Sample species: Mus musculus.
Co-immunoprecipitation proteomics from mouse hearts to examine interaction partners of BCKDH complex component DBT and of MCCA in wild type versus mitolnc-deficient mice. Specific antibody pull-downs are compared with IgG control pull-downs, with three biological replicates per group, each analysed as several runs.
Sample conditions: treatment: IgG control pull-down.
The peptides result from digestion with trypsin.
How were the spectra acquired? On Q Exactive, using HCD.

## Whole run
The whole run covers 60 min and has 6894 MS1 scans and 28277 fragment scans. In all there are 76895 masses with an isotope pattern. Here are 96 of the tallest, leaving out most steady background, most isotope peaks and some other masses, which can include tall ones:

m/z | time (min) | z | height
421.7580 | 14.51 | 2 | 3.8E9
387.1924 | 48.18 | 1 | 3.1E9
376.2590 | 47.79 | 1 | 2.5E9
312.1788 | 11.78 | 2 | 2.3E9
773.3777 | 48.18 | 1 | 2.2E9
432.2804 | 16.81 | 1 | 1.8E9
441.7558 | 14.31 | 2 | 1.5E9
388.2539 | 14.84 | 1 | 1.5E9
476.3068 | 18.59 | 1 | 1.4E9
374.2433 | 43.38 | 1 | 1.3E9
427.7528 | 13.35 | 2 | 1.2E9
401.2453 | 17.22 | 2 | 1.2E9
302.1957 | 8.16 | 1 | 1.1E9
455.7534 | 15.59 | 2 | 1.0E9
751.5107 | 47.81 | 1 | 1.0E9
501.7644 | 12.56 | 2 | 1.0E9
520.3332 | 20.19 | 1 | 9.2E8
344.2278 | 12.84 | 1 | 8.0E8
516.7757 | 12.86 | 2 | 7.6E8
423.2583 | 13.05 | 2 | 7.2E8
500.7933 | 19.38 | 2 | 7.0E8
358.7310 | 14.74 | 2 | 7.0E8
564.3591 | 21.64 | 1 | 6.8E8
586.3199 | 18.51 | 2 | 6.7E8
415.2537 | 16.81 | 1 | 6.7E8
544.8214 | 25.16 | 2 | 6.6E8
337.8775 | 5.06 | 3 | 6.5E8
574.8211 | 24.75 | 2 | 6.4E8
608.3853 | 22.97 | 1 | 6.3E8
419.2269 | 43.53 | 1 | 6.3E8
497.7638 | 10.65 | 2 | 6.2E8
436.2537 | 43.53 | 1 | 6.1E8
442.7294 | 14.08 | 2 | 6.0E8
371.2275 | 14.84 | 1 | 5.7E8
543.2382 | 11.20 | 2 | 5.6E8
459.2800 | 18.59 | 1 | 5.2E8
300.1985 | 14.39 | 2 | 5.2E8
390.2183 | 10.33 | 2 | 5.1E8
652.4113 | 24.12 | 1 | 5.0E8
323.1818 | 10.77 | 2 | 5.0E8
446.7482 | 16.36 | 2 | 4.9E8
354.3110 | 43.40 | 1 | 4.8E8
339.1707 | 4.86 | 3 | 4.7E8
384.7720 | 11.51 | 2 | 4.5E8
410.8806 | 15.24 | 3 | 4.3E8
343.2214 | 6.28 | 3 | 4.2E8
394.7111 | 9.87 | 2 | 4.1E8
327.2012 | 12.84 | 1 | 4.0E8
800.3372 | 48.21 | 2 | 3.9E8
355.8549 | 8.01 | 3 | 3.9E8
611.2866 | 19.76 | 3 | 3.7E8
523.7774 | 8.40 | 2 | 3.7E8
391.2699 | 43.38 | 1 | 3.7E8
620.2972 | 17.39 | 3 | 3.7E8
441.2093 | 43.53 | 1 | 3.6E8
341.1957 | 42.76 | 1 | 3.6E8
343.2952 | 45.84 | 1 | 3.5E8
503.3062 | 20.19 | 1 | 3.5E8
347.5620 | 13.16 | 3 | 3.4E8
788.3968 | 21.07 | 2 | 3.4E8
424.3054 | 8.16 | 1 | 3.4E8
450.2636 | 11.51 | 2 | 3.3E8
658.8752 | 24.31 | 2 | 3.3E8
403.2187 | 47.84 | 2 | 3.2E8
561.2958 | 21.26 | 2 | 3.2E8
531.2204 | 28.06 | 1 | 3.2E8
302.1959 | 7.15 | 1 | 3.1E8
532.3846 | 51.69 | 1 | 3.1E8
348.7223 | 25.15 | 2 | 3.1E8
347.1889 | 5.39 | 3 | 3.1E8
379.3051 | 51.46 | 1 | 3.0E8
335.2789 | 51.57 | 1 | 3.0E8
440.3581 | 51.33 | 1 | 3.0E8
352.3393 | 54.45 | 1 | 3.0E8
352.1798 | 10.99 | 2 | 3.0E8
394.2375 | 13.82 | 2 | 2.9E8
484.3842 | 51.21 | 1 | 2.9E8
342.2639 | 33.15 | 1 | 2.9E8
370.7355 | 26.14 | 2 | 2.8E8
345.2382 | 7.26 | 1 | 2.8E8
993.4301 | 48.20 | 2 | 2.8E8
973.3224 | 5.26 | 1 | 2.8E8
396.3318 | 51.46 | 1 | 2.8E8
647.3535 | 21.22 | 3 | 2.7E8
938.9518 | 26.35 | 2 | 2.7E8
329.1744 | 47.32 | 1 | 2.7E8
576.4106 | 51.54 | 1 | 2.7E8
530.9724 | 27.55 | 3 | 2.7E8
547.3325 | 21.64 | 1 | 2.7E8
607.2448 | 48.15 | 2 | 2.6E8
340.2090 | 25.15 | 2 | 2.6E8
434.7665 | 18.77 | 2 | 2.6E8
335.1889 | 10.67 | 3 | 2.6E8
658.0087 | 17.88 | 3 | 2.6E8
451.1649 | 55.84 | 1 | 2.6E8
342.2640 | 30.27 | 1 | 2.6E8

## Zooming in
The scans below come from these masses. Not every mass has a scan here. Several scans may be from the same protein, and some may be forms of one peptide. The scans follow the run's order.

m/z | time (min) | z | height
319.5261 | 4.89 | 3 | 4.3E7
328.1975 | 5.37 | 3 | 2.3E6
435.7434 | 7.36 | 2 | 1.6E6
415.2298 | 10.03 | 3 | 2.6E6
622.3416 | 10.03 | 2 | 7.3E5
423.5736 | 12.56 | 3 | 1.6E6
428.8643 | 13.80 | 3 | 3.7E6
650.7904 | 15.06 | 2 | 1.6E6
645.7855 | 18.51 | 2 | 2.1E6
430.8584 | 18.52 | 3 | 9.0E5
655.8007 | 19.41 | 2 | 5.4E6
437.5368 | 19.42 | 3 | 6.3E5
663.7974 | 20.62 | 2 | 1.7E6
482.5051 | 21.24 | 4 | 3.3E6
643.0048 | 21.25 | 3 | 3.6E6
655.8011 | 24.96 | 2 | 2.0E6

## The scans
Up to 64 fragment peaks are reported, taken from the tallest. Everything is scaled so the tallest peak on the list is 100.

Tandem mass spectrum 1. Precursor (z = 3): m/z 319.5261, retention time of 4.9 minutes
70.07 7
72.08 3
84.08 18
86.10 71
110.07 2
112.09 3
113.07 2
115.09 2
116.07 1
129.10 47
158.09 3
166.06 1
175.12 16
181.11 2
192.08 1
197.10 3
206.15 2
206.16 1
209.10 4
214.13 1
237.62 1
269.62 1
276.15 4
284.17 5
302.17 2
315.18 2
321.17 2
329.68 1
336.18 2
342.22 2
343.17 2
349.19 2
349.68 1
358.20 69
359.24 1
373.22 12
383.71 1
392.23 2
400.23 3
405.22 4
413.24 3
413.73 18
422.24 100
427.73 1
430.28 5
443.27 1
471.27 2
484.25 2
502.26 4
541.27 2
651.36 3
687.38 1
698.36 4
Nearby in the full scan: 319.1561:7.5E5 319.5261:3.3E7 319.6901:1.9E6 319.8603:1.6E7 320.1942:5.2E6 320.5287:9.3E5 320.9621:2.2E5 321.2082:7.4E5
Rank 1: LKGREPTR
Confidence in the match: firm, 99%
Source protein: Desmin (Des, P31001)
Ions assigned:
m/z 70.07: imm. P
m/z 84.08: imm. K-NH3
m/z 86.10: imm. L/I
m/z 112.09: imm. R-NH3
m/z 158.09: y1-NH3
m/z 175.12: y1
m/z 214.13: internal GR
m/z 321.17: y5-NH3++
m/z 329.68: y5++
m/z 342.22: internal KGR
m/z 343.17: internal GRE
m/z 349.19: y6-H2O++
m/z 349.68: y6-NH3++
m/z 358.20: y6++
m/z 373.22: y3
m/z 413.24: y7-H2O++
m/z 413.73: y7-NH3++
m/z 422.24: y7++
m/z 471.27: internal KGRE
m/z 484.25: y4-H2O
m/z 502.26: y4
m/z 698.36: y6-NH3

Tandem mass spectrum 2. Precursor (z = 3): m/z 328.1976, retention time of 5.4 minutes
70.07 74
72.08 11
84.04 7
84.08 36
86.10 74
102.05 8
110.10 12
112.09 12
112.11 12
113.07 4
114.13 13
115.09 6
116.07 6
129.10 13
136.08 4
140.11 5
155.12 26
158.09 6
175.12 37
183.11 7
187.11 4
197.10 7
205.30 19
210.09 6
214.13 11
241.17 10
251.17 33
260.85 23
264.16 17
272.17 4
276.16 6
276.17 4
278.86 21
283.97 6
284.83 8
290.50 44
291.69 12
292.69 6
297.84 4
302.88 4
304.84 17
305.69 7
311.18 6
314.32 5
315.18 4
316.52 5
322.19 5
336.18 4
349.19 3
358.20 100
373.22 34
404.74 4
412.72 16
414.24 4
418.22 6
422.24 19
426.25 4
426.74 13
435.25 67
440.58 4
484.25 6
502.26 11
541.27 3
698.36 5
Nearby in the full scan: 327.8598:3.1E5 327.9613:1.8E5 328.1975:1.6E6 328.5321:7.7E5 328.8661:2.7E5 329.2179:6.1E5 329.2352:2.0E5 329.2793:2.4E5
Compared with scan 1, this peptide measures about 26.01 Da heavier. The peaks in common include that scan's y1, y3, y4, y6++ and y7++.
Rank 1: (+26.02)-LKGREPTR
Confidence in the match: good, 85%
Source protein: Desmin (Des, P31001)
Ions assigned:
m/z 70.07: imm. P
m/z 84.04: imm. E-H2O
m/z 84.08: imm. K-NH3
m/z 86.10: imm. L/I
m/z 102.05: imm. E
m/z 112.09: imm. R-NH3
m/z 112.11: a1
m/z 140.11: b1
m/z 158.09: y1-NH3
m/z 175.12: y1
m/z 187.11: y3++
m/z 214.13: internal GR
m/z 241.17: b4++
m/z 251.17: b2-NH3
m/z 276.17: y2
m/z 305.69: b5++
m/z 322.19: p-H2O+++
m/z 349.19: y6-H2O++
m/z 358.20: y6++
m/z 373.22: y3
m/z 404.74: b7++
m/z 422.24: y7++
m/z 484.25: y4-H2O
m/z 502.26: y4
m/z 698.36: y6-NH3

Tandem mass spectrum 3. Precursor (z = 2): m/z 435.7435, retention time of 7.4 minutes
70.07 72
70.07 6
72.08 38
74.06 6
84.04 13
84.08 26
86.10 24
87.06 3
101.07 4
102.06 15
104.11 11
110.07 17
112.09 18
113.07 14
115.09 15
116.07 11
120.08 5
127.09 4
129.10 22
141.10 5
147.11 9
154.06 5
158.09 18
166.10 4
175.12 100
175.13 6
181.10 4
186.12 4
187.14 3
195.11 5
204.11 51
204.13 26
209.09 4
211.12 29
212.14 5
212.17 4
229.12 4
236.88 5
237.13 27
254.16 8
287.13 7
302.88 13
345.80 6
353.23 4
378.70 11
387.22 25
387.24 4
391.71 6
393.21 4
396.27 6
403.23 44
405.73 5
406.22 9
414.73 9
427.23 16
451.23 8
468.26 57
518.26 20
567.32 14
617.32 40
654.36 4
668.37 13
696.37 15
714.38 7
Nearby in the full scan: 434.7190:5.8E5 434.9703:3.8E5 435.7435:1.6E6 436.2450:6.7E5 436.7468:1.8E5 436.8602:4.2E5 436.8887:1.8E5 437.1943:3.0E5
Rank 1: (+26.02)-ARVDVER
Confidence in the match: good, 85%
Source protein: Desmin (Des, P31001)
Ions assigned:
m/z 70.07: a1
m/z 72.08: imm. V
m/z 84.04: imm. E-H2O
m/z 102.06: imm. E
m/z 112.09: imm. R-NH3
m/z 158.09: y1-NH3
m/z 175.12: y1
m/z 229.12: internal VE
m/z 237.13: b2-NH3
m/z 254.16: b2
m/z 287.13: y2-NH3
m/z 353.23: b3
m/z 378.70: y6-NH3++
m/z 387.22: y6++
m/z 403.23: y3
m/z 427.23: p-NH3++
m/z 451.23: b4-NH3
m/z 468.26: b4
m/z 518.26: y4
m/z 567.32: b5
m/z 617.32: y5
m/z 668.37: a6
m/z 696.37: b6

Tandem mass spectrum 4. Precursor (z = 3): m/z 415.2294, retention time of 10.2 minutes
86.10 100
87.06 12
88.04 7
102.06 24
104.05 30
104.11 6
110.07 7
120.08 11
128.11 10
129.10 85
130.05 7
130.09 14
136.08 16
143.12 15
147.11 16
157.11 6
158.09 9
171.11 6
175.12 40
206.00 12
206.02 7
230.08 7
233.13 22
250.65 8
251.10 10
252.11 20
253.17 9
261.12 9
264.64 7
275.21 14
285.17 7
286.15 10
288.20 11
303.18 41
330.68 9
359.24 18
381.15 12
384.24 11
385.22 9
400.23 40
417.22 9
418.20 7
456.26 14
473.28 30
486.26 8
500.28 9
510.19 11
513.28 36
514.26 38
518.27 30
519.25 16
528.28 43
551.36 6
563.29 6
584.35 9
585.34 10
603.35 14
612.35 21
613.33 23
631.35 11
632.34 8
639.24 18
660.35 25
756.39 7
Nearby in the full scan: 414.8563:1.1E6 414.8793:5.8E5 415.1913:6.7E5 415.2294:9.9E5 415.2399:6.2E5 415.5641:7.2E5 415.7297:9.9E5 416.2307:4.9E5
Rank 1: RQVEVLTN(+0.98)QR
Confidence in the match: good, 90%
Source protein: Desmin (Des, P31001)
Ions assigned:
m/z 86.10: imm. L/I
m/z 102.06: imm. E
m/z 157.11: y1-H2O
m/z 158.09: y1-NH3
m/z 175.12: y1
m/z 285.17: b2
m/z 286.15: y2-NH3
m/z 303.18: y2
m/z 384.24: b3
m/z 418.20: y3
m/z 513.28: b4
m/z 519.25: y4
m/z 584.35: a5
m/z 612.35: b5
m/z 632.34: y5

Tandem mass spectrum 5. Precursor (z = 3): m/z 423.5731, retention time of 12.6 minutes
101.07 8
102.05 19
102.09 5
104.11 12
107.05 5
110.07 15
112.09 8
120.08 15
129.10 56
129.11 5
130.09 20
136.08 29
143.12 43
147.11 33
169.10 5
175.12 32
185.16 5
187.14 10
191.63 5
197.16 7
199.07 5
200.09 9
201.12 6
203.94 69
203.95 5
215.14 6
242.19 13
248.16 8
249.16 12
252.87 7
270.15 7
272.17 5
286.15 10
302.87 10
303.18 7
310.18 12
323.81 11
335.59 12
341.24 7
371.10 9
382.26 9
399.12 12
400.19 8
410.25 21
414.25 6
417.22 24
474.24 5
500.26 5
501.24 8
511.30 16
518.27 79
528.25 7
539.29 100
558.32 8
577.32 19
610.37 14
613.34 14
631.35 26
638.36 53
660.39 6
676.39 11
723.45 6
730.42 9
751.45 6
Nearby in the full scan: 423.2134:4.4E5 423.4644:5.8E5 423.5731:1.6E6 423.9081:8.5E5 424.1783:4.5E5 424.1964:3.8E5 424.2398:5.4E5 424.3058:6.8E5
Rank 1: (+26.02)-RQVEVLTNQR
Confidence in the match: fair, 75%
Source protein: Desmin (Des, P31001), if the peptide is right
Ions assigned:
m/z 101.07: imm. Q
m/z 102.05: imm. E
m/z 112.09: imm. R-NH3
m/z 175.12: y1
m/z 187.14: internal LT-CO
m/z 215.14: internal LT
m/z 270.15: b4++
m/z 286.15: y2-NH3
m/z 303.18: y2
m/z 382.26: a3
m/z 400.19: y3-NH3
m/z 410.25: b3
m/z 417.22: y3
m/z 500.26: y4-H2O
m/z 501.24: y4-NH3
m/z 511.30: a4
m/z 518.27: y4
m/z 539.29: b4
m/z 610.37: a5
m/z 613.34: y5-H2O
m/z 631.35: y5
m/z 638.36: b5
m/z 723.45: a6
m/z 730.42: y6
m/z 751.45: b6

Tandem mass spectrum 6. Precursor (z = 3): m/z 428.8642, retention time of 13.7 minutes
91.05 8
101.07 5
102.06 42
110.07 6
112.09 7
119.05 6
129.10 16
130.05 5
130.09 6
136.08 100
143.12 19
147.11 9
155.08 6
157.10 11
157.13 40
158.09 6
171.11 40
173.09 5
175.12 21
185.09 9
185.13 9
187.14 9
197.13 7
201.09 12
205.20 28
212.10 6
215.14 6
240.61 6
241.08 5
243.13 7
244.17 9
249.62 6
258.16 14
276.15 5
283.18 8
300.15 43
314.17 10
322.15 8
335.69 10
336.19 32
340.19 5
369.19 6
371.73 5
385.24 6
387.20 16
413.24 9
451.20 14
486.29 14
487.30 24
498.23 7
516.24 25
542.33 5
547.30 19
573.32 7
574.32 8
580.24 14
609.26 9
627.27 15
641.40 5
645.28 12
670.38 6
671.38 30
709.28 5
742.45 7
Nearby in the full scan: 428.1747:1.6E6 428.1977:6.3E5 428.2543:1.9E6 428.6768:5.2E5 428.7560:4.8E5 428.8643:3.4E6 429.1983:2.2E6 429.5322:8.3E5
Rank 1: VAELYEEEM(+15.99)R
Confidence in the match: firm, 99%
Source protein: Desmin (Des, P31001)
Ions assigned:
m/z 102.06: imm. E
m/z 112.09: imm. R-NH3
m/z 136.08: imm. Y
m/z 143.12: a2
m/z 158.09: y1-NH3
m/z 171.11: b2
m/z 175.12: y1
m/z 258.16: y2-CH4SO
m/z 300.15: b3
m/z 314.17: internal AEL
m/z 322.15: y2
m/z 385.24: a4
m/z 387.20: y3-CH4SO
m/z 413.24: b4
m/z 451.20: y3
m/z 516.24: y4-CH4SO
m/z 580.24: y4
m/z 645.28: y5-CH4SO
m/z 709.28: y5

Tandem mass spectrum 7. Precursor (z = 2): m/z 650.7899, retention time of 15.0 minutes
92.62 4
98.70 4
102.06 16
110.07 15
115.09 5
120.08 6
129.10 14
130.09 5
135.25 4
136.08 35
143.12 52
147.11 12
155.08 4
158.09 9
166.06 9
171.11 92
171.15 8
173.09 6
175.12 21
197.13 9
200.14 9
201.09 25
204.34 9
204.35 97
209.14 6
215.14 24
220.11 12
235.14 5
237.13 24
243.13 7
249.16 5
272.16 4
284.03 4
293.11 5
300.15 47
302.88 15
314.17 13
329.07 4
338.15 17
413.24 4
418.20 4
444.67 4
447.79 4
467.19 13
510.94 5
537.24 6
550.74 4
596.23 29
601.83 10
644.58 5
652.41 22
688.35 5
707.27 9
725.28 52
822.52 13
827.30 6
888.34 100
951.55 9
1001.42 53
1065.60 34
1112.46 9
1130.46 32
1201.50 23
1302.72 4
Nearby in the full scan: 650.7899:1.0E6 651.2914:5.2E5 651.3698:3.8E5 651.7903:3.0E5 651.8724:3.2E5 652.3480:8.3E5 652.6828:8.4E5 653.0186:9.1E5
Relative to scan 6, the neutral mass is about 15.99 Da heavier. Recurring here: scan 6's b2, b3, b4 and y1. Moved by the same mass: scan 6's y2 to 338.15, y3 to 467.19, y4 to 596.23, y5 to 725.28.
Rank 1: VAELYEEEM(+31.99)R
Confidence in the match: good, 90%
Source protein: Desmin (Des, P31001)
Ions assigned:
m/z 102.06: imm. E
m/z 136.08: imm. Y
m/z 143.12: a2
m/z 158.09: y1-NH3
m/z 171.11: b2
m/z 173.09: internal AE-CO
m/z 175.12: y1
m/z 201.09: internal AE
m/z 215.14: internal EL-CO
m/z 243.13: internal EL
m/z 272.16: a3
m/z 293.11: internal YE
m/z 300.15: b3
m/z 314.17: internal AEL
m/z 338.15: y2
m/z 413.24: b4
m/z 444.67: y6++
m/z 467.19: y3
m/z 596.23: y4
m/z 707.27: y5-H2O
m/z 725.28: y5
m/z 888.34: y6
m/z 1001.42: y7
m/z 1112.46: y8-H2O
m/z 1130.46: y8
m/z 1201.50: y9

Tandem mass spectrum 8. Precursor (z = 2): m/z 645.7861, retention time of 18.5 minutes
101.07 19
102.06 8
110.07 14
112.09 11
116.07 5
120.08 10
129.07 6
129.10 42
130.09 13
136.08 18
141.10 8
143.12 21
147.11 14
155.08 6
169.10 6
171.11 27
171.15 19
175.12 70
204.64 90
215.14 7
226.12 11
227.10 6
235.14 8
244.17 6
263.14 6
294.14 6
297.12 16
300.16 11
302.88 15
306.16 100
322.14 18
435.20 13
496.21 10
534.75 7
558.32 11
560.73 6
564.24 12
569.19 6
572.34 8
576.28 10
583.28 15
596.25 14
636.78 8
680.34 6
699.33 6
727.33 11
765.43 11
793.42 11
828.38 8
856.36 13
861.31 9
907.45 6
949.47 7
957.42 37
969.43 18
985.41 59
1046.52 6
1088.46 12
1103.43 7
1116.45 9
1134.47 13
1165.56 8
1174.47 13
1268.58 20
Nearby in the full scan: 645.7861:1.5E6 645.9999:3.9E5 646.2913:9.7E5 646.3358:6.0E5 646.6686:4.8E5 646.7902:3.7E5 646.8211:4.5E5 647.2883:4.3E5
Rank 1: VAELYEEEMR, carrying a sodium ion in place of a proton (+21.982 Da) at an undetermined site
Confidence in the match: good, 90%
Source protein: Desmin (Des, P31001)
Ions assigned:
m/z 102.06: imm. E
m/z 112.09: imm. R-NH3
m/z 136.08: imm. Y
m/z 143.12: a2
m/z 171.11: b2
m/z 175.12: y1
m/z 294.14: a3
m/z 306.16: y2
m/z 322.14: b3
m/z 435.20: y3
m/z 560.73: y8++
m/z 564.24: y4
m/z 596.25: y9++
m/z 636.78: p-H2O++
m/z 699.33: a6
m/z 727.33: b6
m/z 828.38: a7
m/z 856.36: b7
m/z 957.42: a8
m/z 969.43: y7
m/z 985.41: b8
m/z 1088.46: a9
m/z 1103.43: y8-NH3
m/z 1116.45: b9
m/z 1174.47: y9-NH3

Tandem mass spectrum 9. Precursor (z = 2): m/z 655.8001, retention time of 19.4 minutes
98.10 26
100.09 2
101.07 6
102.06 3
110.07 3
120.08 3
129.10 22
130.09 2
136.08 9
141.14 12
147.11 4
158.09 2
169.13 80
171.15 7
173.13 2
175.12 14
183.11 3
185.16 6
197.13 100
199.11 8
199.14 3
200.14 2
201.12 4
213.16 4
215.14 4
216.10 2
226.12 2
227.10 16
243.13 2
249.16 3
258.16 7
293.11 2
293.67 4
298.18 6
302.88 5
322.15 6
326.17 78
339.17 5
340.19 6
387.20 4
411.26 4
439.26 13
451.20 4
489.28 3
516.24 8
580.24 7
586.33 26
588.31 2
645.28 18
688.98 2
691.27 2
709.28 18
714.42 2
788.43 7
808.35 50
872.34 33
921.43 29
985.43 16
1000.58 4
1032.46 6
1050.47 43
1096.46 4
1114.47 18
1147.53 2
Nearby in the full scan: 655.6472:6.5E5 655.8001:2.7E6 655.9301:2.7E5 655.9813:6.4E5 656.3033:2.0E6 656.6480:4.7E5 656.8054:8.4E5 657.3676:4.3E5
Against scan 6, the neutral mass is about 26.01 Da heavier. Recurring here: scan 6's y1, y2, y3, y4 and y5. Shifted by that mass: scan 6's b2 to 197.13, b3 to 326.17, b4 to 439.26.
Rank 1: (+26.02)-VAELYEEEM(+15.99)R
Confidence in the match: good, 85%
Source protein: Desmin (Des, P31001)
Ions assigned:
m/z 98.10: a1
m/z 102.06: imm. E
m/z 136.08: imm. Y
m/z 158.09: y1-NH3
m/z 169.13: a2
m/z 175.12: y1
m/z 197.13: b2
m/z 215.14: internal EL-CO
m/z 243.13: internal EL
m/z 258.16: y2-CH4SO
m/z 293.11: internal YE
m/z 298.18: a3
m/z 322.15: y2
m/z 326.17: b3
m/z 387.20: y3-CH4SO
m/z 411.26: a4
m/z 439.26: b4
m/z 451.20: y3
m/z 516.24: y4-CH4SO
m/z 580.24: y4
m/z 645.28: y5-CH4SO
m/z 691.27: y5-H2O
m/z 709.28: y5
m/z 808.35: y6-CH4SO
m/z 872.34: y6
m/z 921.43: y7-CH4SO
m/z 985.43: y7
m/z 1050.47: y8-CH4SO
m/z 1096.46: y8-H2O
m/z 1114.47: y8

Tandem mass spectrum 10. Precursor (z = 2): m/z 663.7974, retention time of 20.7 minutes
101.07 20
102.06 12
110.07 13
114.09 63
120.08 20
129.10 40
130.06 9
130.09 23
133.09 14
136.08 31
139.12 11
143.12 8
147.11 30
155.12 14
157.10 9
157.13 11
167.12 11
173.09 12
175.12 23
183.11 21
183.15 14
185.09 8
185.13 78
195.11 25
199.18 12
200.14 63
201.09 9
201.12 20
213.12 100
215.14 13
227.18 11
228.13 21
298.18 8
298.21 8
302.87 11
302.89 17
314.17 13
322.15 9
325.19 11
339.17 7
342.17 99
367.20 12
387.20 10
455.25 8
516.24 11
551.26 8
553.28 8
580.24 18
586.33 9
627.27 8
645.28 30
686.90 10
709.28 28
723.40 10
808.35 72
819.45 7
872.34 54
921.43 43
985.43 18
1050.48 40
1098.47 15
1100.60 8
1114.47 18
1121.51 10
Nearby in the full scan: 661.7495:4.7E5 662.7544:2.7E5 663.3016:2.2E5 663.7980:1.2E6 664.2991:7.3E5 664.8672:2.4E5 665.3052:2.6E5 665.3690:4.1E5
Compared with scan 6, this peptide measures about 42.01 Da heavier. The peaks in common include scan 6's y1, y2, y4 and y5. Moved by the same mass: scan 6's b2 to 213.12, b3 to 342.17, b4 to 455.25.
Rank 1: (+42.01)-VAELYEEEM(+15.99)R
Confidence in the match: good, 85%
Source protein: Desmin (Des, P31001)
Ions assigned:
m/z 102.06: imm. E
m/z 114.09: a1
m/z 136.08: imm. Y
m/z 173.09: internal AE-CO
m/z 175.12: y1
m/z 185.13: a2
m/z 195.11: b2-H2O
m/z 201.09: internal AE
m/z 213.12: b2
m/z 314.17: a3
m/z 322.15: y2
m/z 342.17: b3
m/z 387.20: y3-CH4SO
m/z 455.25: b4
m/z 516.24: y4-CH4SO
m/z 580.24: y4
m/z 645.28: y5-CH4SO
m/z 709.28: y5
m/z 808.35: y6-CH4SO
m/z 872.34: y6
m/z 921.43: y7-CH4SO
m/z 985.43: y7
m/z 1050.48: y8-CH4SO
m/z 1114.47: y8
m/z 1121.51: y9-CH4SO

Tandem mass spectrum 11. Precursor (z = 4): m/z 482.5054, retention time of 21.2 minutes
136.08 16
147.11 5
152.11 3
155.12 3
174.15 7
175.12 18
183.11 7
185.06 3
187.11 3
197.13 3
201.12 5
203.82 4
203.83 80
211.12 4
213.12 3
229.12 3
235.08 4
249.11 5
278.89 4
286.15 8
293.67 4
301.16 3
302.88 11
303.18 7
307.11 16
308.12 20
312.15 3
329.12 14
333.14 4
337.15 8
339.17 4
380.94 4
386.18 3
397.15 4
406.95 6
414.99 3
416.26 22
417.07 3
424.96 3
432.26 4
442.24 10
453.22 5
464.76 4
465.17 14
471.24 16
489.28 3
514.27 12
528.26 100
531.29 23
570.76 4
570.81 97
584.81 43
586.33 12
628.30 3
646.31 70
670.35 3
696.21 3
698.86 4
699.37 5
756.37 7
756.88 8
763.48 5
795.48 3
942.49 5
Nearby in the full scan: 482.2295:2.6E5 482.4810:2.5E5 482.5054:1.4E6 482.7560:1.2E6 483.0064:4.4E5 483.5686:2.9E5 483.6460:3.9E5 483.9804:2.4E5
Rank 1: ARVDVERDNLIDDLQR
Confidence in the match: firm, 99%
Source protein: Desmin (Des, P31001)
Ions assigned:
m/z 175.12: y1
m/z 201.12: internal VE-CO
m/z 211.12: b2-NH3
m/z 229.12: internal VE
m/z 286.15: y2-NH3
m/z 303.18: y2
m/z 386.18: internal RDN
m/z 416.26: y3
m/z 442.24: b4
m/z 471.24: b8++
m/z 514.27: y4-NH3
m/z 528.26: b9++
m/z 531.29: y4
m/z 584.81: b10++
m/z 628.30: y5-H2O
m/z 646.31: y5
m/z 670.35: b6
m/z 698.86: b12++
m/z 699.37: b12++ isotope
m/z 756.37: b13++
m/z 756.88: b13++ isotope

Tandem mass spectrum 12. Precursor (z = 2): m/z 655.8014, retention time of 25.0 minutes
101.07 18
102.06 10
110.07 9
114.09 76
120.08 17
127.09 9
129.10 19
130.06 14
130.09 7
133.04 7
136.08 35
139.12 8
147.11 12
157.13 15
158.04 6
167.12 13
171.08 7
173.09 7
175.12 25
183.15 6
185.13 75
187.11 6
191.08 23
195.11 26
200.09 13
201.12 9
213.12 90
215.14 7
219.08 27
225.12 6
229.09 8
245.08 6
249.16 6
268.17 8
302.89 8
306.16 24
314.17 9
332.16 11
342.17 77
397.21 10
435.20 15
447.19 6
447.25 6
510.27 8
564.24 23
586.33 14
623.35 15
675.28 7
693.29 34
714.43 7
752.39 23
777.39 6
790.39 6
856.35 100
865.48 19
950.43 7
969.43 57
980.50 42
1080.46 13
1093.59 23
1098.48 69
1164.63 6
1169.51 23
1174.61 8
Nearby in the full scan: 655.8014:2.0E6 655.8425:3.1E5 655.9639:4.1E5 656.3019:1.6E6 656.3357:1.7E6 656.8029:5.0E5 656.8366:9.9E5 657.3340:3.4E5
Relative to scan 10, this peptide measures about 15.99 Da lighter. Shared peaks include that scan's b2, b3 and y1. Moved by the same mass: that scan's y2 to 306.16, y4 to 564.24, y5 to 693.29, y6 to 856.35, y7 to 969.43.
Rank 1: (+42.01)-VAELYEEEMR
Confidence in the match: fair, 80%
Source protein: Desmin (Des, P31001), if the peptide is right
Ions assigned:
m/z 102.06: imm. E
m/z 114.09: a1
m/z 136.08: imm. Y
m/z 175.12: y1
m/z 185.13: a2
m/z 195.11: b2-H2O
m/z 213.12: b2
m/z 306.16: y2
m/z 314.17: a3
m/z 342.17: b3
m/z 435.20: y3
m/z 564.24: y4
m/z 675.28: y5-H2O
m/z 693.29: y5
m/z 856.35: y6
m/z 969.43: y7
m/z 1080.46: y8-H2O
m/z 1098.48: y8
m/z 1169.51: y9

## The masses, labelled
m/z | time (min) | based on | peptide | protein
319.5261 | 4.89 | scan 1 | LKGREPTR | Des
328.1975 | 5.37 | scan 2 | (+26.02)-LKGREPTR | Des
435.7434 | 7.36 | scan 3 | (+26.02)-ARVDVER | Des
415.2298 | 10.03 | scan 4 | RQVEVLTN(+0.98)QR | Des
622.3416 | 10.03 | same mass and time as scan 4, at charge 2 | RQVEVLTN(+0.98)QR | Des
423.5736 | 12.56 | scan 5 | (+26.02)-RQVEVLTNQR (uncertain) | Des, if the peptide is right
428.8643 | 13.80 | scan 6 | VAELYEEEM(+15.99)R | Des
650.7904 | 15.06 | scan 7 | VAELYEEEM(+31.99)R | Des
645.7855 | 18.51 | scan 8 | VAELYEEEMR plus a sodium ion in place of a proton (+21.982 Da), site not determined | Des
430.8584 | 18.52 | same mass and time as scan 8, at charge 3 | VAELYEEEMR, carrying a sodium ion in place of a proton (+21.982 Da) at an undetermined site | Des
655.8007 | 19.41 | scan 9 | (+26.02)-VAELYEEEM(+15.99)R | Des
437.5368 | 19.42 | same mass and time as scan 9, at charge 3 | (+26.02)-VAELYEEEM(+15.99)R | Des
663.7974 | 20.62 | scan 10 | (+42.01)-VAELYEEEM(+15.99)R | Des
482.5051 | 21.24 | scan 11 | ARVDVERDNLIDDLQR | Des
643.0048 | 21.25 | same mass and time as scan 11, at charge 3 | ARVDVERDNLIDDLQR | Des
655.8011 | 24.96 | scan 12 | (+42.01)-VAELYEEEMR (uncertain) | Des, if the peptide is right

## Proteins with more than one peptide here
- Scans 1, 2, 3, 4, 6, 7, 8, 9, 10 and 11: 5 peptides of Desmin (Des, P31001). These scans cover residues 142-159 and 163-188 of its 469 residues. Scans 5 and 12 may belong here too.